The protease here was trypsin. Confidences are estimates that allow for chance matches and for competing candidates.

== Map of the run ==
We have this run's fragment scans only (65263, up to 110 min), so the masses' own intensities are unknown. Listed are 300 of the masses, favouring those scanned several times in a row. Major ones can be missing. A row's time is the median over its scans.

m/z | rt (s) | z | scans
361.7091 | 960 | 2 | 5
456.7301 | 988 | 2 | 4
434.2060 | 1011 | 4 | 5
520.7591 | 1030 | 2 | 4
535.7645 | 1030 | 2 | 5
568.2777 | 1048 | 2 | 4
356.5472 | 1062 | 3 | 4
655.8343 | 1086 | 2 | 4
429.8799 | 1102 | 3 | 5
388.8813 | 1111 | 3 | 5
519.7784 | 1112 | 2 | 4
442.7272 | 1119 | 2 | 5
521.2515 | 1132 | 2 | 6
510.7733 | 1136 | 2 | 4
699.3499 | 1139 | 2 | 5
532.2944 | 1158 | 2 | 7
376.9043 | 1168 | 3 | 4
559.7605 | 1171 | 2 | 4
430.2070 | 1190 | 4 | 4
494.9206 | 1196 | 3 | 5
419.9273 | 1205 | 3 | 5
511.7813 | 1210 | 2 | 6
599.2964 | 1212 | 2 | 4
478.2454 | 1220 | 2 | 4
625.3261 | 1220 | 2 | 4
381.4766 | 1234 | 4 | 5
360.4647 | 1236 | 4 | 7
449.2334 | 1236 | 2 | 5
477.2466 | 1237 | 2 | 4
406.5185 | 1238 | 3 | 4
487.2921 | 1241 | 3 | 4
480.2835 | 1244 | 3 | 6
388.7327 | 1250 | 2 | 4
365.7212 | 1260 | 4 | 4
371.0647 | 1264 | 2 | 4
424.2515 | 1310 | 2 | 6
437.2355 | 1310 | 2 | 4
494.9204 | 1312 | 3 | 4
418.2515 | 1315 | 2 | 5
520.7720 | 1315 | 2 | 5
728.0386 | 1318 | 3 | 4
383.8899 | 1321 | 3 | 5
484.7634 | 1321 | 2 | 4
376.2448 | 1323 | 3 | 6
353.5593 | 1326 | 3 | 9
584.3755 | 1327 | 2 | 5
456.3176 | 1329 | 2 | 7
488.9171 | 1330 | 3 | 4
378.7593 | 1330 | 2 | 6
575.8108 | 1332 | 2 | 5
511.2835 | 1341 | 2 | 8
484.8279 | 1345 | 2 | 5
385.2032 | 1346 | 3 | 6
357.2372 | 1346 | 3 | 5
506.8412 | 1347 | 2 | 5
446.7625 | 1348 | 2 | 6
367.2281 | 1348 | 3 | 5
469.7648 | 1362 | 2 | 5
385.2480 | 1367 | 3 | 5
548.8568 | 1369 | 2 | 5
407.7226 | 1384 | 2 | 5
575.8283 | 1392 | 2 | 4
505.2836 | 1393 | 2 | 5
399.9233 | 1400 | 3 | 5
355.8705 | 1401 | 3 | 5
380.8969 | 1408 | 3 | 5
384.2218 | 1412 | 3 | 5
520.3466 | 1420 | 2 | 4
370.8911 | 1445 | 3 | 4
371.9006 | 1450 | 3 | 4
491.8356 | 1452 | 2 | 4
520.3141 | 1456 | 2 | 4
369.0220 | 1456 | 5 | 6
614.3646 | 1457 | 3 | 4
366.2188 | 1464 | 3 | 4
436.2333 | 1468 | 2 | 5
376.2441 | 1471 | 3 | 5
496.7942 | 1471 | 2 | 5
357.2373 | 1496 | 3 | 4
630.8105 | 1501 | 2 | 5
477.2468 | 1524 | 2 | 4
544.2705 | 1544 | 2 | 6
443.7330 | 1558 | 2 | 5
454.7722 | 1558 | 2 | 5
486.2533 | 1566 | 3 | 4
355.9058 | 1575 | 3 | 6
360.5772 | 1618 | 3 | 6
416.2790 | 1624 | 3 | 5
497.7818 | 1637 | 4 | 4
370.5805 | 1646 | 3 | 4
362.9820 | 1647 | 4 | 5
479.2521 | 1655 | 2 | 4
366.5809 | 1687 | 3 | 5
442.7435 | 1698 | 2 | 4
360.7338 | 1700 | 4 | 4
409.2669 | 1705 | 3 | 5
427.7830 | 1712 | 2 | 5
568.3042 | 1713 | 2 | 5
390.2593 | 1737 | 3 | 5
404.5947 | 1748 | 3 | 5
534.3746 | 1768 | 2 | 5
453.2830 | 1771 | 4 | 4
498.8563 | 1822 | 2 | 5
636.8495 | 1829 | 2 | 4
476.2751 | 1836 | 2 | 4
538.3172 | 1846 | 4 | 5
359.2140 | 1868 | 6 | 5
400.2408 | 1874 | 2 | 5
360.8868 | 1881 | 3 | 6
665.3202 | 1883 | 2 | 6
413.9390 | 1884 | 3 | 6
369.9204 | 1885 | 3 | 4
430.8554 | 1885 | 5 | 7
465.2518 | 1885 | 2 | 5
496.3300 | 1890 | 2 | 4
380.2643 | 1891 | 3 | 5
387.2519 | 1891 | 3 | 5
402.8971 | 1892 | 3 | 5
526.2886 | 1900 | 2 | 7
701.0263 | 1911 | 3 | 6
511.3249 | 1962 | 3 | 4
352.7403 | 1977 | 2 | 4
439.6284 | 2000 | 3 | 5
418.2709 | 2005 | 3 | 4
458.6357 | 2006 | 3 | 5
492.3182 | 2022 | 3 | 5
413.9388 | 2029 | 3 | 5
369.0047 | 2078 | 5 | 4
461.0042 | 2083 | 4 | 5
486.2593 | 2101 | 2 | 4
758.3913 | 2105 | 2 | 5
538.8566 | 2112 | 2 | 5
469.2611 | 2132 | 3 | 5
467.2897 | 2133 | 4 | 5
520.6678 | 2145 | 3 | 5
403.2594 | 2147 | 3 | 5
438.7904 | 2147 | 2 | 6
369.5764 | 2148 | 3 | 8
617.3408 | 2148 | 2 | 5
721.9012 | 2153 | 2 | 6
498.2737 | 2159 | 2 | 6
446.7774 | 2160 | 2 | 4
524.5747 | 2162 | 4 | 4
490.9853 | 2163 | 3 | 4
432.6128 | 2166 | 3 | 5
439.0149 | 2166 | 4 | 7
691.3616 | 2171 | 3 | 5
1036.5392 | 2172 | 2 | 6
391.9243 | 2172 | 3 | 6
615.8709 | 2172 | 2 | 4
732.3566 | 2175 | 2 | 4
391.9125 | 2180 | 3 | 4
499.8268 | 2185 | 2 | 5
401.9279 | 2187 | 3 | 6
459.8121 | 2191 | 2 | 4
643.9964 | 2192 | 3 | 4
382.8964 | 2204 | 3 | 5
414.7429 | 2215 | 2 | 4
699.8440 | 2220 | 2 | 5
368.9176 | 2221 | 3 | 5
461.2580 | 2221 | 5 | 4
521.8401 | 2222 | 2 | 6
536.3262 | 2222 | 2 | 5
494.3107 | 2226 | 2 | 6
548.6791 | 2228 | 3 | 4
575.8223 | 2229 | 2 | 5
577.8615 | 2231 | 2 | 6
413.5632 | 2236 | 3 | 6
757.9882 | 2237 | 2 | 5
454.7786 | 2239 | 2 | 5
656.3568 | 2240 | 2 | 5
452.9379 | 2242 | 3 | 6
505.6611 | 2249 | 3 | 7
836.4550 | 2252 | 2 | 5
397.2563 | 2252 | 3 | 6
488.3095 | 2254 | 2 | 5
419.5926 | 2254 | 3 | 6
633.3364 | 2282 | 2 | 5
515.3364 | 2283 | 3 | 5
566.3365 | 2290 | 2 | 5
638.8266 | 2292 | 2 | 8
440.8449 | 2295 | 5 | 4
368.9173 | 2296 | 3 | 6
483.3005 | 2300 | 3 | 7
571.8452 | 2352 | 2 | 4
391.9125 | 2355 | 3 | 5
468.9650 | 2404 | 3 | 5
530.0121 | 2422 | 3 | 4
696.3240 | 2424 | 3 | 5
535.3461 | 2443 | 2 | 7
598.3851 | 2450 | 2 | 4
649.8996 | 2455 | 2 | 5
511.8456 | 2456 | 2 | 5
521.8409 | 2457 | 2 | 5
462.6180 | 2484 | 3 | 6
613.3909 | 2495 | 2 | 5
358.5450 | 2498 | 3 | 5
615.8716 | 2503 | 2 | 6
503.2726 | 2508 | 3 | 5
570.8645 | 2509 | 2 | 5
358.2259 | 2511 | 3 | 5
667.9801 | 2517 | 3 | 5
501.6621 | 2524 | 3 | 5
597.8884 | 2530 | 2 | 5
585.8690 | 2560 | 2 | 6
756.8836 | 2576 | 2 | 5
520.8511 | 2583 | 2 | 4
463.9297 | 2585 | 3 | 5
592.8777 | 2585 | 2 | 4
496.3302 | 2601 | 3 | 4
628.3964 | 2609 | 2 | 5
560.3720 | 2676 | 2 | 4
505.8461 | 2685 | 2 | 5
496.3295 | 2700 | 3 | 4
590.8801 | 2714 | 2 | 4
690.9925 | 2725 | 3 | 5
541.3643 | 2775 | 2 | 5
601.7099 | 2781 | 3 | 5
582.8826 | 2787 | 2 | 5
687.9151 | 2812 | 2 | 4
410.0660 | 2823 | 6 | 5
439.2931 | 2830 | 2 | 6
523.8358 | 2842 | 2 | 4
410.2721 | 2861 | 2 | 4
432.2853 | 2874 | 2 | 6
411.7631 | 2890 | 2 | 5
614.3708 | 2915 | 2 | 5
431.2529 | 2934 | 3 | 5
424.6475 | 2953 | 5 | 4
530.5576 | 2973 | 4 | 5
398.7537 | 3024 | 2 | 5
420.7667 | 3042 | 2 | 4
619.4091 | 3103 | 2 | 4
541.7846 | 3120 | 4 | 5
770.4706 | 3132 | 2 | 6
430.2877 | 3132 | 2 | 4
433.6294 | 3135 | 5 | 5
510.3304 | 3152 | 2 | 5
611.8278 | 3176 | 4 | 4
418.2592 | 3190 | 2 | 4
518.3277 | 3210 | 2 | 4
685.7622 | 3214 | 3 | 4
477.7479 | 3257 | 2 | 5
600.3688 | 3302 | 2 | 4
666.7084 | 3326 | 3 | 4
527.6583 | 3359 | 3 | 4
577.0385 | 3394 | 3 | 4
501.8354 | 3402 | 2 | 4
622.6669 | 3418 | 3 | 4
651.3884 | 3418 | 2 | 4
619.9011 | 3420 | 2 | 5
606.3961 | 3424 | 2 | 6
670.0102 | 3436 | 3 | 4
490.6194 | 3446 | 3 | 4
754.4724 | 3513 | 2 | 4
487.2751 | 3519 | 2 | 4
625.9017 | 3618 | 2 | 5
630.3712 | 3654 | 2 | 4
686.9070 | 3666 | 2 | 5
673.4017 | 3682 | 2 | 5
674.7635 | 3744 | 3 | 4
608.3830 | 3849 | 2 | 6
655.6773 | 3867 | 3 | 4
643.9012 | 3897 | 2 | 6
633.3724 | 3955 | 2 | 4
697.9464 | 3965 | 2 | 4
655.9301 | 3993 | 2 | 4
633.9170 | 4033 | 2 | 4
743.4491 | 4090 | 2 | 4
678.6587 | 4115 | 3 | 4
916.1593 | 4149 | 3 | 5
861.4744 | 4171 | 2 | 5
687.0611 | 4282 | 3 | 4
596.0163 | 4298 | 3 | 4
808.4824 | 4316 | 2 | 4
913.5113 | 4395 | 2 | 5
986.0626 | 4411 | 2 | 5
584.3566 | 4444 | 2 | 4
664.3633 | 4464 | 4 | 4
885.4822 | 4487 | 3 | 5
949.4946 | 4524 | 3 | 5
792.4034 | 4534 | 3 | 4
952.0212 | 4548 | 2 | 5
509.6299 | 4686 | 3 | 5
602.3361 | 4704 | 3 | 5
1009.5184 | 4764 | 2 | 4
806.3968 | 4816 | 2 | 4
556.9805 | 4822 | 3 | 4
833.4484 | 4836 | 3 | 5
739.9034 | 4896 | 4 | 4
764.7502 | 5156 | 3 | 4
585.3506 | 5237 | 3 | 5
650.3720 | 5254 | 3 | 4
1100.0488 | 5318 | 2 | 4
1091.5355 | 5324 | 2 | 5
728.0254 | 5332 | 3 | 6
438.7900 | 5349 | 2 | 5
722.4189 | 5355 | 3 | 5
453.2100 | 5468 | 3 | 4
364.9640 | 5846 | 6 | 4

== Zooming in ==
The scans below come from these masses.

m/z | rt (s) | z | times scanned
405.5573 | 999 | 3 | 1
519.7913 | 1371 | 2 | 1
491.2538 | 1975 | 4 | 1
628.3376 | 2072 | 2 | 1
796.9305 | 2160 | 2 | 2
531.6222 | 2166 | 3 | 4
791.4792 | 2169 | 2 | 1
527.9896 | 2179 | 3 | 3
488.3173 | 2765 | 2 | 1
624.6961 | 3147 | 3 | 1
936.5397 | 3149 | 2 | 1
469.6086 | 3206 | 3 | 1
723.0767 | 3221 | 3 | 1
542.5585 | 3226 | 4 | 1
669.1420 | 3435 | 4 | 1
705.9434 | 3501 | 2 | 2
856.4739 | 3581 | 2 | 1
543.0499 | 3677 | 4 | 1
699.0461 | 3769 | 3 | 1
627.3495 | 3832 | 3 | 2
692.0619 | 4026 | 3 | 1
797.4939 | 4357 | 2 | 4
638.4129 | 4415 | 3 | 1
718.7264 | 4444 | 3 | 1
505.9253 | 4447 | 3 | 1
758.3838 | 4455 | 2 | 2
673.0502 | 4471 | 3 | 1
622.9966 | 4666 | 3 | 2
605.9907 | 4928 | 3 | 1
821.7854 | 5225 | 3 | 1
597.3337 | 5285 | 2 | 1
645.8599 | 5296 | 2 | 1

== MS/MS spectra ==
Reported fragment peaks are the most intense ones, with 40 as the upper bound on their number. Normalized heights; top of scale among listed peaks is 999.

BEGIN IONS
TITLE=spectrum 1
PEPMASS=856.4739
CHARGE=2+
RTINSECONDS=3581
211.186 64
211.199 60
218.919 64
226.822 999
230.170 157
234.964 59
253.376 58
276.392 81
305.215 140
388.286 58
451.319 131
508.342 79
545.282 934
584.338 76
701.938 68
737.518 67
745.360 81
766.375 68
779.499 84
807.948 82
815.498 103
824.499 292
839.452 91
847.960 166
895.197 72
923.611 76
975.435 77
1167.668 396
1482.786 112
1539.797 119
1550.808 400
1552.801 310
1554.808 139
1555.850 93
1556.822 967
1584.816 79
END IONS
Sequence: [TMTpro]-K[TMTpro]WEDSPWR
Estimated probability: 80%
Close rivals: none found
What each peak is: [(545.28, "y4"), (975.44, "y7"), (737.52, "b1"), (1167.67, "b4"), (584.34, "b4^2"), (847.96, "parent-17^2"), (305.22, "intact tag")]

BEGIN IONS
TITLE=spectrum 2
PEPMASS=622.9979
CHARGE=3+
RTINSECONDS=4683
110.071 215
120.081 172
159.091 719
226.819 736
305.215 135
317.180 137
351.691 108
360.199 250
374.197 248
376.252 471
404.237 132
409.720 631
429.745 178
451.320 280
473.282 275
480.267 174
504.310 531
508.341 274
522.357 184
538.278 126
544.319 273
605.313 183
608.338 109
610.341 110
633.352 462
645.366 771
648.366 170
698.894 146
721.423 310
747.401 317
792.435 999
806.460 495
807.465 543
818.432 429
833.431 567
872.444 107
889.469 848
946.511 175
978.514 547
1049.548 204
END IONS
Sequence: [TMTpro]-AQENAAWFTALANR
Estimated probability: 99%
Close rivals: none found
What each peak is: [(360.20, "y3"), (473.28, "y4"), (544.32, "y5"), (645.37, "y6"), (792.44, "y7"), (978.51, "y8"), (1049.55, "y9"), (376.25, "b1"), (504.31, "b2"), (633.35, "b3"), (747.40, "b4"), (818.43, "b5"), (889.47, "b6"), (872.44, "b6-17"), (120.08, "imm. F"), (159.09, "imm. W"), (305.22, "intact tag")]

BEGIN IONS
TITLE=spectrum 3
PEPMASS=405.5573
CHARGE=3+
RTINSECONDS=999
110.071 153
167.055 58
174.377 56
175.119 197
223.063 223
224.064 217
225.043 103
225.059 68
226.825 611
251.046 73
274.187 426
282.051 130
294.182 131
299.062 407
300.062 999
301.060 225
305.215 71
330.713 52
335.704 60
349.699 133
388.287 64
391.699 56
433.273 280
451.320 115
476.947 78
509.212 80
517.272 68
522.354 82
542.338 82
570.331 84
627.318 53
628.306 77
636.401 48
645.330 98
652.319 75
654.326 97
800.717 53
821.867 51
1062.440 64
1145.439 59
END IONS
Sequence: [TMTpro]-QHQQDVR
Estimated probability: 99%
Close rivals: none found
What each peak is: [(175.12, "y1"), (274.19, "y2"), (517.27, "y4"), (645.33, "y5"), (391.70, "y6^2"), (433.27, "b1"), (570.33, "b2"), (349.70, "b3^2"), (627.32, "y5-18"), (628.31, "y5-17"), (542.34, "a2"), (509.21, "int HQQD"), (110.07, "imm. H"), (305.22, "intact tag")]

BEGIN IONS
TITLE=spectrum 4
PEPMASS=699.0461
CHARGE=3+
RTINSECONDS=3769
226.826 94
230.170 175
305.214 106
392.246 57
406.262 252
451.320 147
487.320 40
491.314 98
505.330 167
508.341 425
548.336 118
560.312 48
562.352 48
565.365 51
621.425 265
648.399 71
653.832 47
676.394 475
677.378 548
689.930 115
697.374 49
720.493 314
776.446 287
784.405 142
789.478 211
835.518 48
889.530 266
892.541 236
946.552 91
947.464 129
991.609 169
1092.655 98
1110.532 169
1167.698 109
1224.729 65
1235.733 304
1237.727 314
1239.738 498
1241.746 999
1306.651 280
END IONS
Sequence: [TMTpro]-SVGQIPVYYSHLNTGR
Estimated probability: 99%
Close rivals: none found
What each peak is: [(560.31, "y5"), (697.37, "y6"), (784.41, "y7"), (947.46, "y8"), (1110.53, "y9"), (1306.65, "y11"), (653.83, "y11^2"), (392.25, "b1"), (491.31, "b2"), (548.34, "b3"), (676.39, "b4"), (789.48, "b5"), (648.40, "a4"), (305.21, "intact tag")]

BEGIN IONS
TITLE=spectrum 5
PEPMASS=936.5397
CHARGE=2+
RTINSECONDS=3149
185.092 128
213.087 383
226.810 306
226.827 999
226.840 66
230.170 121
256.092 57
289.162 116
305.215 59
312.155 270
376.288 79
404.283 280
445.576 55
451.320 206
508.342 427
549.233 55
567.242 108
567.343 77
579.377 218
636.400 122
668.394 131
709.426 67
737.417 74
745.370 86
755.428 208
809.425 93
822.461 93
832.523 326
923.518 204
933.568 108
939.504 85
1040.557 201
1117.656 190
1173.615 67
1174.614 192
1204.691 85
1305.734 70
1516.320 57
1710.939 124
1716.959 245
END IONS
Sequence: [TMTpro]-VYTSPSTPVQGK[TMTpro]
Estimated probability: 99%
Close rivals: none found
What each peak is: [(451.32, "y1"), (508.34, "y2"), (636.40, "y3"), (832.52, "y5"), (933.57, "y6"), (1117.66, "y8"), (1204.69, "y9"), (1305.73, "y10"), (404.28, "b1"), (567.34, "b2"), (668.39, "b3"), (755.43, "b4"), (939.50, "b6"), (1040.56, "b7"), (737.42, "b4-18"), (376.29, "a1"), (305.22, "intact tag")]

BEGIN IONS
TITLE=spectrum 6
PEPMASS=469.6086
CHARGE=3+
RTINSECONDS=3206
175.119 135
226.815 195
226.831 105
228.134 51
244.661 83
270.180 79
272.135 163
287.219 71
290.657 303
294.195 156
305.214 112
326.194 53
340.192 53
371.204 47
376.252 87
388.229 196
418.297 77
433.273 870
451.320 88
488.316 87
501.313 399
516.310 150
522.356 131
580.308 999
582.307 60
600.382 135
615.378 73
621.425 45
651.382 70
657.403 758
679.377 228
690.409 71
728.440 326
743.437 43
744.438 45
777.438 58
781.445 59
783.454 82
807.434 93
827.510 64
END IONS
Sequence: [TMTpro]-AGM[Oxidation]VAGVIVNR
Estimated probability: 99%
Close rivals: none found
What each peak is: [(175.12, "y1"), (388.23, "y3"), (501.31, "y4"), (600.38, "y5"), (657.40, "y6"), (728.44, "y7"), (827.51, "y8"), (376.25, "b1"), (433.27, "b2"), (580.31, "b3"), (679.38, "b4"), (807.43, "b6"), (272.14, "y2-17"), (371.20, "y3-17"), (516.31, "b3-64"), (615.38, "b4-64"), (743.44, "b6-64"), (651.38, "a4"), (228.13, "int VAG"), (270.18, "int GVI"), (305.21, "intact tag")]

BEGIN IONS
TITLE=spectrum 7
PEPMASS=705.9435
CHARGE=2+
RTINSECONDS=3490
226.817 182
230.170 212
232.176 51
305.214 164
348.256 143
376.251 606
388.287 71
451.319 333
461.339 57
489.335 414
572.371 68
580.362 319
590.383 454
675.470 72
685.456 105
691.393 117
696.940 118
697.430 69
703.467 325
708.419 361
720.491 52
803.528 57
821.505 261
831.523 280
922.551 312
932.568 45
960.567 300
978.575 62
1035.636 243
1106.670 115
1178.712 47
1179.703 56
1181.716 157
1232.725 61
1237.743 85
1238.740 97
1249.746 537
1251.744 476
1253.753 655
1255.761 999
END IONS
Sequence: [TMTpro]-ALTLQEK[TMTpro]
Estimated probability: 99%
Close rivals: none found
What each peak is: [(451.32, "y1"), (580.36, "y2"), (708.42, "y3"), (821.51, "y4"), (922.55, "y5"), (1035.64, "y6"), (376.25, "b1"), (489.34, "b2"), (590.38, "b3"), (703.47, "b4"), (831.52, "b5"), (960.57, "b6"), (691.39, "y3-17"), (572.37, "b3-18"), (685.46, "b4-18"), (348.26, "a1"), (461.34, "a2"), (675.47, "a4"), (803.53, "a5"), (932.57, "a6"), (696.94, "parent-18^2"), (697.43, "parent-17^2"), (305.21, "intact tag")]

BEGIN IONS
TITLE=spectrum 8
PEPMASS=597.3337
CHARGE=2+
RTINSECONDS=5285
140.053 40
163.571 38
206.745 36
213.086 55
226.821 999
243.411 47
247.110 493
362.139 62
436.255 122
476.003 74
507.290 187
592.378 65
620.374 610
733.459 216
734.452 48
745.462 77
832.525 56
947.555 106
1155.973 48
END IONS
Sequence: [TMTpro]-MALIVDPM
Estimated probability: 99%
Close rivals: none found
What each peak is: [(247.11, "y2"), (362.14, "y3"), (436.26, "b1"), (507.29, "b2"), (620.37, "b3"), (733.46, "b4"), (832.53, "b5"), (947.56, "b6"), (592.38, "a3"), (213.09, "int DP")]

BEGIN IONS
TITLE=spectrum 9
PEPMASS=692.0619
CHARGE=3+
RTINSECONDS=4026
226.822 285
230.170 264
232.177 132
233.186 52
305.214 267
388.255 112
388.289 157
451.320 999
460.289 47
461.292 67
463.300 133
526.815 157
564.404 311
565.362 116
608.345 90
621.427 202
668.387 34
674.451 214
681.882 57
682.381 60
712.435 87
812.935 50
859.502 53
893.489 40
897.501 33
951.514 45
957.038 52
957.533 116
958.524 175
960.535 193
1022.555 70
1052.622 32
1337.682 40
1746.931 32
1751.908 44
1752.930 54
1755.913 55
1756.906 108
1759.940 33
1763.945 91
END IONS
Sequence: [TMTpro]-K[TMTpro]AEDYFFNK[TMTpro]
Estimated probability: 99%
Close rivals: none found
What each peak is: [(451.32, "y1"), (565.36, "y2"), (712.44, "y3"), (859.50, "y4"), (1022.56, "y5"), (1337.68, "y8"), (1052.62, "b4"), (526.82, "b4^2"), (608.35, "b5^2"), (681.88, "b6^2"), (305.21, "intact tag"), (682.38, "b6^2 isotope")]

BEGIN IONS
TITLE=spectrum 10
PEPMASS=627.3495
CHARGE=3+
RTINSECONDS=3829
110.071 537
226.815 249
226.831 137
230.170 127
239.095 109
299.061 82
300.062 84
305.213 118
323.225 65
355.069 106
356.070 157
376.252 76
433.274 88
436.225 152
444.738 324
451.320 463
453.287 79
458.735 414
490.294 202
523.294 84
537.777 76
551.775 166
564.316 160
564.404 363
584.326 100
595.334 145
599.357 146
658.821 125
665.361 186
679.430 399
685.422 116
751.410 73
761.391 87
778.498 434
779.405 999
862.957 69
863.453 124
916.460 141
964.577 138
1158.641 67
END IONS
Sequence: [TMTpro]-GAMTNHWVDIK[TMTpro]
Estimated probability: 98%
Close rivals: none found
What each peak is: [(451.32, "y1"), (564.40, "y2"), (679.43, "y3"), (778.50, "y4"), (964.58, "y5"), (433.27, "b2"), (564.32, "b3"), (665.36, "b4"), (779.41, "b5"), (916.46, "b6"), (458.74, "b6^2"), (551.78, "b7^2"), (658.82, "b9^2"), (761.39, "b5-18"), (751.41, "a5"), (110.07, "imm. H"), (305.21, "intact tag")]

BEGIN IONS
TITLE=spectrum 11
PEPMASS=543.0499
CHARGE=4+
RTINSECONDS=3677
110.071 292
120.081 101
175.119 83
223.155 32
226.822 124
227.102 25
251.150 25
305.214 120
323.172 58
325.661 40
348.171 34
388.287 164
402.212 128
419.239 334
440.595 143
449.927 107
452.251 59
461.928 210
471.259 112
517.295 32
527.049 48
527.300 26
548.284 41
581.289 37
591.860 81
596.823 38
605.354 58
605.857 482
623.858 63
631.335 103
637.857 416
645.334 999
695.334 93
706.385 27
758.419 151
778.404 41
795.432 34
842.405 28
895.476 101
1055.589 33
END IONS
Sequence: [TMTpro]-M[Oxidation]ENFK[TMTpro]HLPEPFR
Estimated probability: 99%
Close rivals: none found
What each peak is: [(175.12, "y1"), (419.24, "y3"), (548.28, "y4"), (645.33, "y5"), (323.17, "y5^2"), (758.42, "y6"), (895.48, "y7"), (452.25, "b1"), (581.29, "b2"), (695.33, "b3"), (842.41, "b4"), (637.86, "b5^2"), (706.39, "b6^2"), (471.26, "b6^3"), (402.21, "y3-17"), (517.30, "b2-64"), (631.34, "b3-64"), (778.40, "b4-64"), (527.05, "parent-64^4"), (223.16, "int HL-28"), (227.10, "int PE"), (251.15, "int HL"), (110.07, "imm. H"), (120.08, "imm. F"), (305.21, "intact tag"), (527.30, "parent-64^4 isotope")]

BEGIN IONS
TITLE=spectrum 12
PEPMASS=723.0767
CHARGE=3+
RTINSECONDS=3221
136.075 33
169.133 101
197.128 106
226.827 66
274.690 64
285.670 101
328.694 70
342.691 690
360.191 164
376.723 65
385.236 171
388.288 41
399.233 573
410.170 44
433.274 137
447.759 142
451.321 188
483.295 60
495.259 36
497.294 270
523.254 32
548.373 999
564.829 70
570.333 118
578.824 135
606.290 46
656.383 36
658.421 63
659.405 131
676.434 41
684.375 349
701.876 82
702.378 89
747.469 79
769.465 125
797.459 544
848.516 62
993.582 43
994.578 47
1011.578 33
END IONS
Sequence: [TMTpro]-QHNIPVYYTAQPK[TMTpro]
Estimated probability: 99%
Close rivals: none found
What each peak is: [(451.32, "y1"), (548.37, "y2"), (274.69, "y2^2"), (676.43, "y3"), (747.47, "y4"), (848.52, "y5"), (1011.58, "y6"), (433.27, "b1"), (570.33, "b2"), (285.67, "b2^2"), (684.38, "b3"), (342.69, "b3^2"), (797.46, "b4"), (399.23, "b4^2"), (447.76, "b5^2"), (993.58, "b6"), (497.29, "b6^2"), (578.82, "b7^2"), (658.42, "y3-18"), (659.41, "y3-17"), (701.88, "b9-18^2"), (656.38, "a3"), (769.47, "a4"), (169.13, "int PV-28"), (197.13, "int PV"), (360.19, "int PVY"), (523.25, "int PVYY"), (136.08, "imm. Y"), (702.38, "b9-18^2 isotope"), (994.58, "b6 isotope")]

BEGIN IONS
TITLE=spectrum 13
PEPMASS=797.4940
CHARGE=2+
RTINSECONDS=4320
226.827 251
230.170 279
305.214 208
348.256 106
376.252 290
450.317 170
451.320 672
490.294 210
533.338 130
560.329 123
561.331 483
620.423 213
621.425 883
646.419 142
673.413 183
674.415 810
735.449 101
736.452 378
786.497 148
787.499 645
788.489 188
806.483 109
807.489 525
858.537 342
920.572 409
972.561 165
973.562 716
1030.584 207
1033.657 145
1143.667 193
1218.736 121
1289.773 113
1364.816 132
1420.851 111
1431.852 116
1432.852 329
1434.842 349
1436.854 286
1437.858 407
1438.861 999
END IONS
Sequence: [TMTpro]-ANALLADGLK[TMTpro]
Estimated probability: 99%
Close rivals: none found
What each peak is: [(451.32, "y1"), (621.43, "y3"), (736.45, "y4"), (807.49, "y5"), (920.57, "y6"), (1033.66, "y7"), (1218.74, "y9"), (376.25, "b1"), (490.29, "b2"), (561.33, "b3"), (674.42, "b4"), (787.50, "b5"), (858.54, "b6"), (973.56, "b7"), (1030.58, "b8"), (1143.67, "b9"), (348.26, "a1"), (533.34, "a3"), (646.42, "a4"), (788.49, "parent-18^2"), (305.21, "intact tag")]

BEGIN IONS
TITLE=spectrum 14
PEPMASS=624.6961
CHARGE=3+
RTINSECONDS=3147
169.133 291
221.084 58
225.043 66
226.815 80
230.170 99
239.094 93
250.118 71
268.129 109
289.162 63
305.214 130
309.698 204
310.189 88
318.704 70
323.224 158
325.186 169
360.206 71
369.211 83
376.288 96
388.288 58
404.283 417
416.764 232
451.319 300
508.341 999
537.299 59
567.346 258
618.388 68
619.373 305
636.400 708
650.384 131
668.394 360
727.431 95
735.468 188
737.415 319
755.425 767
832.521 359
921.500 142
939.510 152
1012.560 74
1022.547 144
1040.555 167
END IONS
Same neutral mass as scan 5, at another charge and at about the same time. Recurring here: that scan's b3, b4, b6, b7, y1, y2, y3 and y5.
Sequence: [TMTpro]-VYTSPSTPVQGK[TMTpro]
Estimated probability: 99%
Close rivals: none found
What each peak is: [(451.32, "y1"), (508.34, "y2"), (636.40, "y3"), (318.70, "y3^2"), (735.47, "y4"), (832.52, "y5"), (416.76, "y5^2"), (404.28, "b1"), (567.35, "b2"), (668.39, "b3"), (755.43, "b4"), (939.51, "b6"), (1040.56, "b7"), (618.39, "y3-18"), (619.37, "y3-17"), (310.19, "y3-17^2"), (650.38, "b3-18"), (737.42, "b4-18"), (921.50, "b6-18"), (1022.55, "b7-18"), (376.29, "a1"), (727.43, "a4"), (1012.56, "a7"), (325.19, "int PVQ"), (305.21, "intact tag")]

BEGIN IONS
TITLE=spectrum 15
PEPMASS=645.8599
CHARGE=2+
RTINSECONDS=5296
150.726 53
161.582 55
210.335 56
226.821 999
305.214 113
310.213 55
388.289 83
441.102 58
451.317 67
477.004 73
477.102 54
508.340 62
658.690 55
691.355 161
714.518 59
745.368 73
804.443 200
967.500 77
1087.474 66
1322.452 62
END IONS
Sequence: none found

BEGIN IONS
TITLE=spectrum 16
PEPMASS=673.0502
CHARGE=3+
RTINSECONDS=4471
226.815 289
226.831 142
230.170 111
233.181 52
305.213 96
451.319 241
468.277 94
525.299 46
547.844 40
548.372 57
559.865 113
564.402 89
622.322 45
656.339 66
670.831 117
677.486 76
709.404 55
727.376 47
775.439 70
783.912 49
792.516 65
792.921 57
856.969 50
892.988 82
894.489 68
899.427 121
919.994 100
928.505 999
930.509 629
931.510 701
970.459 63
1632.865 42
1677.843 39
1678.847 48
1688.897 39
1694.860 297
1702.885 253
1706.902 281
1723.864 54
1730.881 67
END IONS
Sequence: [TMTpro]-YGMGGEAVRDLLK[TMTpro]
Estimated probability: 99%
Close rivals: none found
What each peak is: [(451.32, "y1"), (564.40, "y2"), (677.49, "y3"), (792.52, "y4"), (559.87, "y7^2"), (775.44, "y12^2"), (468.28, "b1"), (525.30, "b2"), (656.34, "b3"), (899.43, "b6"), (970.46, "b7"), (670.83, "b10^2"), (727.38, "b11^2"), (783.91, "b12^2"), (305.21, "intact tag")]

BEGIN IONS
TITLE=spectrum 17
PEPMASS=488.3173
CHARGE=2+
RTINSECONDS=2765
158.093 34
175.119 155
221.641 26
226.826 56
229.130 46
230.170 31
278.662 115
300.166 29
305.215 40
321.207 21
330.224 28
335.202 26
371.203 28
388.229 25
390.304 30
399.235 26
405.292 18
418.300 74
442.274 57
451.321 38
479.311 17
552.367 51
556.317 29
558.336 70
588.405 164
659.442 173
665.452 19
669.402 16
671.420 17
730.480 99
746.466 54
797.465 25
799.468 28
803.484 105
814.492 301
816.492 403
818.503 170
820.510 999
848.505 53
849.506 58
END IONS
Sequence: [TMTpro]-LAVAAAR
Estimated probability: 98%
Close rivals: none found
What each peak is: [(175.12, "y1"), (388.23, "y4"), (558.34, "y6"), (418.30, "b1"), (588.41, "b3"), (659.44, "b4"), (730.48, "b5"), (158.09, "y1-17"), (229.13, "y2-17"), (300.17, "y3-17"), (371.20, "y4-17"), (390.30, "a1"), (479.31, "parent-18^2"), (305.22, "intact tag")]

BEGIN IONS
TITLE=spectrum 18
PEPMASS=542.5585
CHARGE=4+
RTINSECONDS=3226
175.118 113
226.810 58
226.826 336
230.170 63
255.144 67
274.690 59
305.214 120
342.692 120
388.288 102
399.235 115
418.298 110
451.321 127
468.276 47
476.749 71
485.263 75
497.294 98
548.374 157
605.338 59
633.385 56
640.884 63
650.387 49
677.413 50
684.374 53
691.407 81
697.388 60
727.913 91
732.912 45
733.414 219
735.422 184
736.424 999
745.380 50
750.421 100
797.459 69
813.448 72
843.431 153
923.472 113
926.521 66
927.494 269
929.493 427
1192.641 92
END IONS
Same neutral mass as scan 12, in a different charge state and at about the same time. Recurring here: scan 12's b3, b3^2, b4, b4^2, b6^2, y1, y2 and y2^2.
Sequence: [TMTpro]-QHNIPVYYTAQPK[TMTpro]
Estimated probability: 90%
Close rivals: none found
What each peak is: [(451.32, "y1"), (548.37, "y2"), (274.69, "y2^2"), (684.37, "b3"), (342.69, "b3^2"), (797.46, "b4"), (399.24, "b4^2"), (497.29, "b6^2"), (305.21, "intact tag")]

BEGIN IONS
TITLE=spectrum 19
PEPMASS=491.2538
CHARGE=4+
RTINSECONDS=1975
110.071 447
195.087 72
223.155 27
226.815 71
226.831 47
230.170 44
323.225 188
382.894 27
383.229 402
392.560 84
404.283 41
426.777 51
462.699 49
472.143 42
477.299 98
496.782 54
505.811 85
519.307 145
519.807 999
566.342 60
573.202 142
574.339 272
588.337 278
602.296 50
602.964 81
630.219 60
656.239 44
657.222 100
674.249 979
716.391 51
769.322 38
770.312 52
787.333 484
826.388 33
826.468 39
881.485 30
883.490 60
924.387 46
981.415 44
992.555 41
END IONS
Sequence: no reliable match

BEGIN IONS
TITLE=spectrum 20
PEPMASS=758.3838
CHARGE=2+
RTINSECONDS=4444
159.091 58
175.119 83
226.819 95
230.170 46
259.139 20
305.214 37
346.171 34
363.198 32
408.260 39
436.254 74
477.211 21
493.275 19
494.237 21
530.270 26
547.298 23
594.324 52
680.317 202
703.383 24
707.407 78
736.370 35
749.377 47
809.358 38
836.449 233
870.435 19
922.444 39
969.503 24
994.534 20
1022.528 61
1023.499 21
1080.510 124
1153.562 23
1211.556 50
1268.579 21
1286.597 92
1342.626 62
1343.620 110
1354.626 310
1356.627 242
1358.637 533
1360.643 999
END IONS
Sequence: [TMTpro]-MGTIEWMSTR
Estimated probability: 99%
Close rivals: none found
What each peak is: [(175.12, "y1"), (363.20, "y3"), (494.24, "y4"), (680.32, "y5"), (809.36, "y6"), (922.44, "y7"), (1023.50, "y8"), (1080.51, "y9"), (436.25, "b1"), (493.28, "b2"), (594.32, "b3"), (707.41, "b4"), (836.45, "b5"), (1022.53, "b6"), (1153.56, "b7"), (259.14, "y2-17"), (346.17, "y3-17"), (477.21, "y4-17"), (408.26, "a1"), (994.53, "a6"), (749.38, "parent-18^2"), (159.09, "imm. W"), (305.21, "intact tag")]
Probably co-isolated: [TMTpro]-FMTEGVPQFR, charge 2, m/z 758.40; its peaks: y4 547.30, y6 703.38, b5 870.44, b6 969.50

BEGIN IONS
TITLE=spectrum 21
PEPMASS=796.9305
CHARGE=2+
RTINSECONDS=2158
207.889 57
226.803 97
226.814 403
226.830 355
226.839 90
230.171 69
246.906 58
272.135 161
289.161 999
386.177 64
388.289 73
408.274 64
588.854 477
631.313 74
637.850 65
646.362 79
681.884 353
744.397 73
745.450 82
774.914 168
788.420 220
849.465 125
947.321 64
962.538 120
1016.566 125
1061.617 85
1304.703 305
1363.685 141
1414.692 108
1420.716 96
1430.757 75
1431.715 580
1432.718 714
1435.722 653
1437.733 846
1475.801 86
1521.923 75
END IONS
Sequence: TEADK[TMTpro]LVQDNR
Estimated probability: 99%
Close rivals: none found
What each peak is: [(289.16, "y2"), (631.31, "y5"), (744.40, "y6"), (588.85, "y7^2"), (646.36, "y8^2"), (681.88, "y9^2"), (849.47, "b5"), (962.54, "b6"), (1061.62, "b7"), (1304.70, "b9"), (272.14, "y2-17"), (386.18, "y3-18"), (637.85, "y8-17^2"), (788.42, "parent-17^2")]

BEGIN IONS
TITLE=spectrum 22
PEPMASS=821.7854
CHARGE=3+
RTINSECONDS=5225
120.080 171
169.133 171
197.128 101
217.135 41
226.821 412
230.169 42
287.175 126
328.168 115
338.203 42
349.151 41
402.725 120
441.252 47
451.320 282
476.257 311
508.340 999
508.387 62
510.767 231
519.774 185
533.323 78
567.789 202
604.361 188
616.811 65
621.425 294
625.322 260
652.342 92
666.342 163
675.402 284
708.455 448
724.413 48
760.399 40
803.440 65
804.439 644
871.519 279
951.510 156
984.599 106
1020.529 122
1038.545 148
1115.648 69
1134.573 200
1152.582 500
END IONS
Sequence: [TMTpro]-EVAAEFSNPVMLYSIGK[TMTpro]
Estimated probability: 99%
Close rivals: none found
What each peak is: [(451.32, "y1"), (508.34, "y2"), (621.43, "y3"), (708.46, "y4"), (871.52, "y5"), (984.60, "y6"), (1115.65, "y7"), (533.32, "b2"), (604.36, "b3"), (675.40, "b4"), (804.44, "b5"), (951.51, "b6"), (1038.55, "b7"), (1152.58, "b8"), (1020.53, "b7-18"), (1134.57, "b8-18"), (169.13, "int PV-28"), (197.13, "int PV"), (328.17, "int PVM"), (349.15, "int FSN"), (441.25, "int PVML"), (120.08, "imm. F")]

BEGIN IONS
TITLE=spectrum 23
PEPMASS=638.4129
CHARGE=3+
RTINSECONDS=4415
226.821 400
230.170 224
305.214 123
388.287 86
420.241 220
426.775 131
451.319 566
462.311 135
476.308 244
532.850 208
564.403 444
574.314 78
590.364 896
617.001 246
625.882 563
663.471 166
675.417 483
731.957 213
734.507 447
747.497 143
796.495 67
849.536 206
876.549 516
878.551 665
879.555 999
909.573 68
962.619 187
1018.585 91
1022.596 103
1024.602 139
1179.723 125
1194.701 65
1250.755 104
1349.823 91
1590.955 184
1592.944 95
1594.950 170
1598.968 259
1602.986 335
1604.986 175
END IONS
Sequence: [TMTpro]-DK[TMTpro]VLDAVLK[TMTpro]
Estimated probability: 99%
Close rivals: none found
What each peak is: [(451.32, "y1"), (564.40, "y2"), (663.47, "y3"), (734.51, "y4"), (849.54, "y5"), (962.62, "y6"), (747.50, "y8^2"), (420.24, "b1"), (426.78, "b2^2"), (476.31, "b3^2"), (532.85, "b4^2"), (1179.72, "b5"), (590.36, "b5^2"), (1250.76, "b6"), (625.88, "b6^2"), (1349.82, "b7"), (675.42, "b7^2"), (731.96, "b8^2"), (305.21, "intact tag")]

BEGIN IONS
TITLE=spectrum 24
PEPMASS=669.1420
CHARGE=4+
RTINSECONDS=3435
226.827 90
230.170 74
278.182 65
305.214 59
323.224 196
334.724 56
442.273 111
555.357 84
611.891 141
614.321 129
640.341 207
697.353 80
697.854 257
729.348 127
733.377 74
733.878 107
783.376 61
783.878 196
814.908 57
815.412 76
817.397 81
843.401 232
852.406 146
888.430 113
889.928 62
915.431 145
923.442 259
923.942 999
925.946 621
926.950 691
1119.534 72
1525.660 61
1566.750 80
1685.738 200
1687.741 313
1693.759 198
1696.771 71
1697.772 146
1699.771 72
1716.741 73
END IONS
Sequence: [TMTpro]-LHLANEPGSLDPNK[TMTpro]QK[TMTpro]
Estimated probability: 60%
Close rivals: none found
What each peak is: [(611.89, "y5^2"), (555.36, "b2"), (278.18, "b2^2"), (334.72, "b3^2"), (305.21, "intact tag")]

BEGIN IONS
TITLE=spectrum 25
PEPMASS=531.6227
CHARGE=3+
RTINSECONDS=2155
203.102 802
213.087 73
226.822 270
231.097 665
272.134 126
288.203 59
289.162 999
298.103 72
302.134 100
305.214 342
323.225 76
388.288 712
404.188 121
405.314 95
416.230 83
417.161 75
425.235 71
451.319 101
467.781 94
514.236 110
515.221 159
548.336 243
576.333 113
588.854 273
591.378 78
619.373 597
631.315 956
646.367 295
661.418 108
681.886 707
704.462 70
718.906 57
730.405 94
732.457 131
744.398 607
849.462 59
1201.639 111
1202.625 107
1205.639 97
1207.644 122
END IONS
The same neutral mass as scan 21, at another charge and at about the same time. Recurring here: that scan's b5, y2, y5, y6, y7^2, y8^2 and y9^2.
Sequence: TEADK[TMTpro]LVQDNR
Estimated probability: 99%
Close rivals: none found
What each peak is: [(289.16, "y2"), (404.19, "y3"), (631.32, "y5"), (744.40, "y6"), (588.85, "y7^2"), (646.37, "y8^2"), (681.89, "y9^2"), (231.10, "b2"), (302.13, "b3"), (417.16, "b4"), (849.46, "b5"), (425.24, "b5^2"), (272.13, "y2-17"), (514.24, "y4-18"), (515.22, "y4-17"), (213.09, "b2-18"), (416.23, "b5-18^2"), (203.10, "a2"), (548.34, "int DK[TMTpro]"), (619.37, "int ADK[TMTpro]"), (661.42, "int DK[TMTpro]L"), (732.46, "int ADK[TMTpro]L"), (305.21, "intact tag")]

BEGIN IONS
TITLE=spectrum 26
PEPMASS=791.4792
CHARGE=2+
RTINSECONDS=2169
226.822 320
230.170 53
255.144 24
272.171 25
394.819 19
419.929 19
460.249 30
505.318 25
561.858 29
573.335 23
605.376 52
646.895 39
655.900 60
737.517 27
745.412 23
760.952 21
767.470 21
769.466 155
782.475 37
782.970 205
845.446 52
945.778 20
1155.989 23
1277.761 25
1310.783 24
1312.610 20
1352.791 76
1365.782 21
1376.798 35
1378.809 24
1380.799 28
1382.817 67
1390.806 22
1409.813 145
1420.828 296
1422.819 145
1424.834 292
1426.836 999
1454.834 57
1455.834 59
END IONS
Sequence: [TMTpro]-K[TMTpro]GNTISTPR
Estimated probability: 98%
Close rivals: none found
What each peak is: [(272.17, "y2"), (460.25, "y4"), (573.34, "y5"), (845.45, "y8"), (737.52, "b1"), (505.32, "b4^2"), (561.86, "b5^2"), (605.38, "b6^2"), (1310.78, "b7"), (655.90, "b7^2"), (255.14, "y2-17"), (646.90, "b7-18^2"), (1390.81, "b8-17"), (782.48, "parent-18^2"), (782.97, "parent-17^2")]

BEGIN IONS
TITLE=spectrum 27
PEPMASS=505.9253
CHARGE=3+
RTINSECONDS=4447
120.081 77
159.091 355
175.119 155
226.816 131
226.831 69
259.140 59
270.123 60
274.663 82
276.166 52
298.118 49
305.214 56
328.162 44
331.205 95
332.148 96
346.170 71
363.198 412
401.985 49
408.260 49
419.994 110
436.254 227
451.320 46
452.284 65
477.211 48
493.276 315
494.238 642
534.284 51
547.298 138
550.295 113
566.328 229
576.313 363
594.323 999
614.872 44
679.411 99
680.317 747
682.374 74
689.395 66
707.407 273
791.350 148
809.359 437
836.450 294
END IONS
The same neutral mass as scan 20, at another charge and at about the same time. Recurring here: that scan's b3, b4, b5, y1, y3, y4, y5 and y6.
Sequence: [TMTpro]-MGTIEWMSTR
Estimated probability: 99%
Close rivals: none found
What each peak is: [(175.12, "y1"), (276.17, "y2"), (363.20, "y3"), (494.24, "y4"), (680.32, "y5"), (809.36, "y6"), (436.25, "b1"), (493.28, "b2"), (594.32, "b3"), (707.41, "b4"), (836.45, "b5"), (259.14, "y2-17"), (346.17, "y3-17"), (477.21, "y4-17"), (332.15, "y5-17^2"), (791.35, "y6-18"), (576.31, "b3-18"), (689.40, "b4-18"), (408.26, "a1"), (566.33, "a3"), (679.41, "a4"), (159.09, "imm. W"), (305.21, "intact tag")]

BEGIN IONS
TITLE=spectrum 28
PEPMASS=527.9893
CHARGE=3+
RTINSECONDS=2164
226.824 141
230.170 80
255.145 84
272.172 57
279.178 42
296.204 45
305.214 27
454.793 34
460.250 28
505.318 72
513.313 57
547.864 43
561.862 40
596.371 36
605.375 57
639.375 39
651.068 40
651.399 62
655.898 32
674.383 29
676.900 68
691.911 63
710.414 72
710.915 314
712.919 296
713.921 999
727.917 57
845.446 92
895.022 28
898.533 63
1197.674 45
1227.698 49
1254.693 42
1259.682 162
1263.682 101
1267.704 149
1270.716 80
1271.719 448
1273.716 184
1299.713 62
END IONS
The same neutral mass as scan 26, at another charge and at about the same time. Recurring here: scan 26's b4^2, b5^2, b6^2, b7^2, y2, y4 and y8.
Sequence: [TMTpro]-K[TMTpro]GNTISTPR
Estimated probability: 90%
Close rivals: none found
What each peak is: [(272.17, "y2"), (460.25, "y4"), (674.38, "y6"), (845.45, "y8"), (454.79, "b3^2"), (505.32, "b4^2"), (561.86, "b5^2"), (605.38, "b6^2"), (655.90, "b7^2"), (255.15, "y2-17"), (596.37, "b6-18^2"), (305.21, "intact tag")]

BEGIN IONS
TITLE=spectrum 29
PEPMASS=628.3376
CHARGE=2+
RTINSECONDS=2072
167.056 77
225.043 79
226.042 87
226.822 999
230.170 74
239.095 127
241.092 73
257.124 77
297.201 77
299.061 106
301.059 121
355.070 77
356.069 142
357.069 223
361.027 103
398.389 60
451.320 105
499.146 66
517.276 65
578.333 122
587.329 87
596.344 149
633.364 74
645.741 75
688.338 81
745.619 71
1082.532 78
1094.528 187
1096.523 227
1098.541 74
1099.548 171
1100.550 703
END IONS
Sequence: no reliable match

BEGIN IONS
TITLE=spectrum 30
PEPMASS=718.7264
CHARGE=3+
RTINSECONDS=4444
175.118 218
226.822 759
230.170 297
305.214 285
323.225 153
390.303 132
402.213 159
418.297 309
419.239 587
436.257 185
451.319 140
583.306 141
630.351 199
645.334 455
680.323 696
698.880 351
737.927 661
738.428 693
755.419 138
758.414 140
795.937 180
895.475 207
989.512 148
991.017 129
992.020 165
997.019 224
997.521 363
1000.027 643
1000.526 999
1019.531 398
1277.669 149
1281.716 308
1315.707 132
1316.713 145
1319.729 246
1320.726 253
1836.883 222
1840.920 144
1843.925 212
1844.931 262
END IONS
Compared with scan 11, the neutral mass is about 15.01 Da lighter. The peaks in common include scan 11's y1, y3, y5, y6 and y7. Shifted by that mass, divided by the ion's charge: scan 11's b3 to 680.32, b5^2 to 630.35, b6^2 to 698.88.
Sequence: [TMTpro]-MEN[Deamidated]FK[TMTpro]HLPEPFR
Estimated probability: 99%
Close rivals: none found
What each peak is: [(175.12, "y1"), (419.24, "y3"), (645.33, "y5"), (758.41, "y6"), (895.48, "y7"), (737.93, "y9^2"), (436.26, "b1"), (680.32, "b3"), (630.35, "b5^2"), (698.88, "b6^2"), (755.42, "b7^2"), (402.21, "y3-17"), (305.21, "intact tag"), (738.43, "y9^2 isotope")]

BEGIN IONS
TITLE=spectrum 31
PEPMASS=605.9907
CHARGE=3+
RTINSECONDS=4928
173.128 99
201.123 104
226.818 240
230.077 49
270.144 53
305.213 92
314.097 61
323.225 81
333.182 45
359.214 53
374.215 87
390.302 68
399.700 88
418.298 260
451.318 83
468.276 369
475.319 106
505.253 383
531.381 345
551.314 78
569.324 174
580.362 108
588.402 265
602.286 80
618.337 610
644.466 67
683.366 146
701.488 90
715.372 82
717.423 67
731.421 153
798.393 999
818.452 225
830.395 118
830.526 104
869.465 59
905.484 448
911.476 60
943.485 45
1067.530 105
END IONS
Sequence: [TMTpro]-YTNDLSSILMQAR
Estimated probability: 99%
Close rivals: none found
What each peak is: [(374.22, "y3"), (505.25, "y4"), (618.34, "y5"), (731.42, "y6"), (818.45, "y7"), (905.48, "y8"), (468.28, "b1"), (569.32, "b2"), (683.37, "b3"), (798.39, "b4"), (911.48, "b5"), (551.31, "b2-18"), (1067.53, "b7-18"), (173.13, "int LS-28"), (201.12, "int LS"), (230.08, "int ND"), (305.21, "intact tag")]

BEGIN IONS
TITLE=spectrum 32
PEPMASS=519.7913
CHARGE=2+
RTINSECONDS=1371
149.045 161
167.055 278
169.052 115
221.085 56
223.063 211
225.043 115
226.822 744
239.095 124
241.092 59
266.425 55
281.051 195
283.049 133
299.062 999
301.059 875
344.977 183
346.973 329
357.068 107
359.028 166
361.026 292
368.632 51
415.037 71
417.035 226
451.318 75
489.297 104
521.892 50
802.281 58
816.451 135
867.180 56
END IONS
Sequence: no peptide assigned

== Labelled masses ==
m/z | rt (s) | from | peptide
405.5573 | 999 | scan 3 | [TMTpro]-QHQQDVR
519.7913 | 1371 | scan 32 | not assigned
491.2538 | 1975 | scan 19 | not assigned
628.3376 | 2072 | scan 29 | not assigned
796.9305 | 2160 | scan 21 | TEADK[TMTpro]LVQDNR
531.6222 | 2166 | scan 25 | TEADK[TMTpro]LVQDNR
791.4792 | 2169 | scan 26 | [TMTpro]-K[TMTpro]GNTISTPR
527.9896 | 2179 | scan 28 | [TMTpro]-K[TMTpro]GNTISTPR
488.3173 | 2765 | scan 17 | [TMTpro]-LAVAAAR
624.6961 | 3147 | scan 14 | [TMTpro]-VYTSPSTPVQGK[TMTpro]
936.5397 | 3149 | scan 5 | [TMTpro]-VYTSPSTPVQGK[TMTpro]
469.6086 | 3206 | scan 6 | [TMTpro]-AGM[Oxidation]VAGVIVNR
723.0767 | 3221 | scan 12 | [TMTpro]-QHNIPVYYTAQPK[TMTpro]
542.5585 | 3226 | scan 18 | [TMTpro]-QHNIPVYYTAQPK[TMTpro]
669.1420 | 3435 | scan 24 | [TMTpro]-LHLANEPGSLDPNK[TMTpro]QK[TMTpro] (uncertain)
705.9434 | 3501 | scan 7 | [TMTpro]-ALTLQEK[TMTpro]
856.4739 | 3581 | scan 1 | [TMTpro]-K[TMTpro]WEDSPWR (uncertain)
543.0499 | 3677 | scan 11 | [TMTpro]-M[Oxidation]ENFK[TMTpro]HLPEPFR
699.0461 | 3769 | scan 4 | [TMTpro]-SVGQIPVYYSHLNTGR
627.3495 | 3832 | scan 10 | [TMTpro]-GAMTNHWVDIK[TMTpro]
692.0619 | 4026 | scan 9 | [TMTpro]-K[TMTpro]AEDYFFNK[TMTpro]
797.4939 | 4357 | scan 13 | [TMTpro]-ANALLADGLK[TMTpro]
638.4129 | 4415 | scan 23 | [TMTpro]-DK[TMTpro]VLDAVLK[TMTpro]
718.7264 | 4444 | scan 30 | [TMTpro]-MEN[Deamidated]FK[TMTpro]HLPEPFR
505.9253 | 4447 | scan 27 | [TMTpro]-MGTIEWMSTR
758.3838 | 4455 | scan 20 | [TMTpro]-MGTIEWMSTR
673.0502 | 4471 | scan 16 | [TMTpro]-YGMGGEAVRDLLK[TMTpro]
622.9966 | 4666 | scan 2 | [TMTpro]-AQENAAWFTALANR
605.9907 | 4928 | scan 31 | [TMTpro]-YTNDLSSILMQAR
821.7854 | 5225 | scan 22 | [TMTpro]-EVAAEFSNPVMLYSIGK[TMTpro]
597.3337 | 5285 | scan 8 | [TMTpro]-MALIVDPM
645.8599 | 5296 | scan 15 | not assigned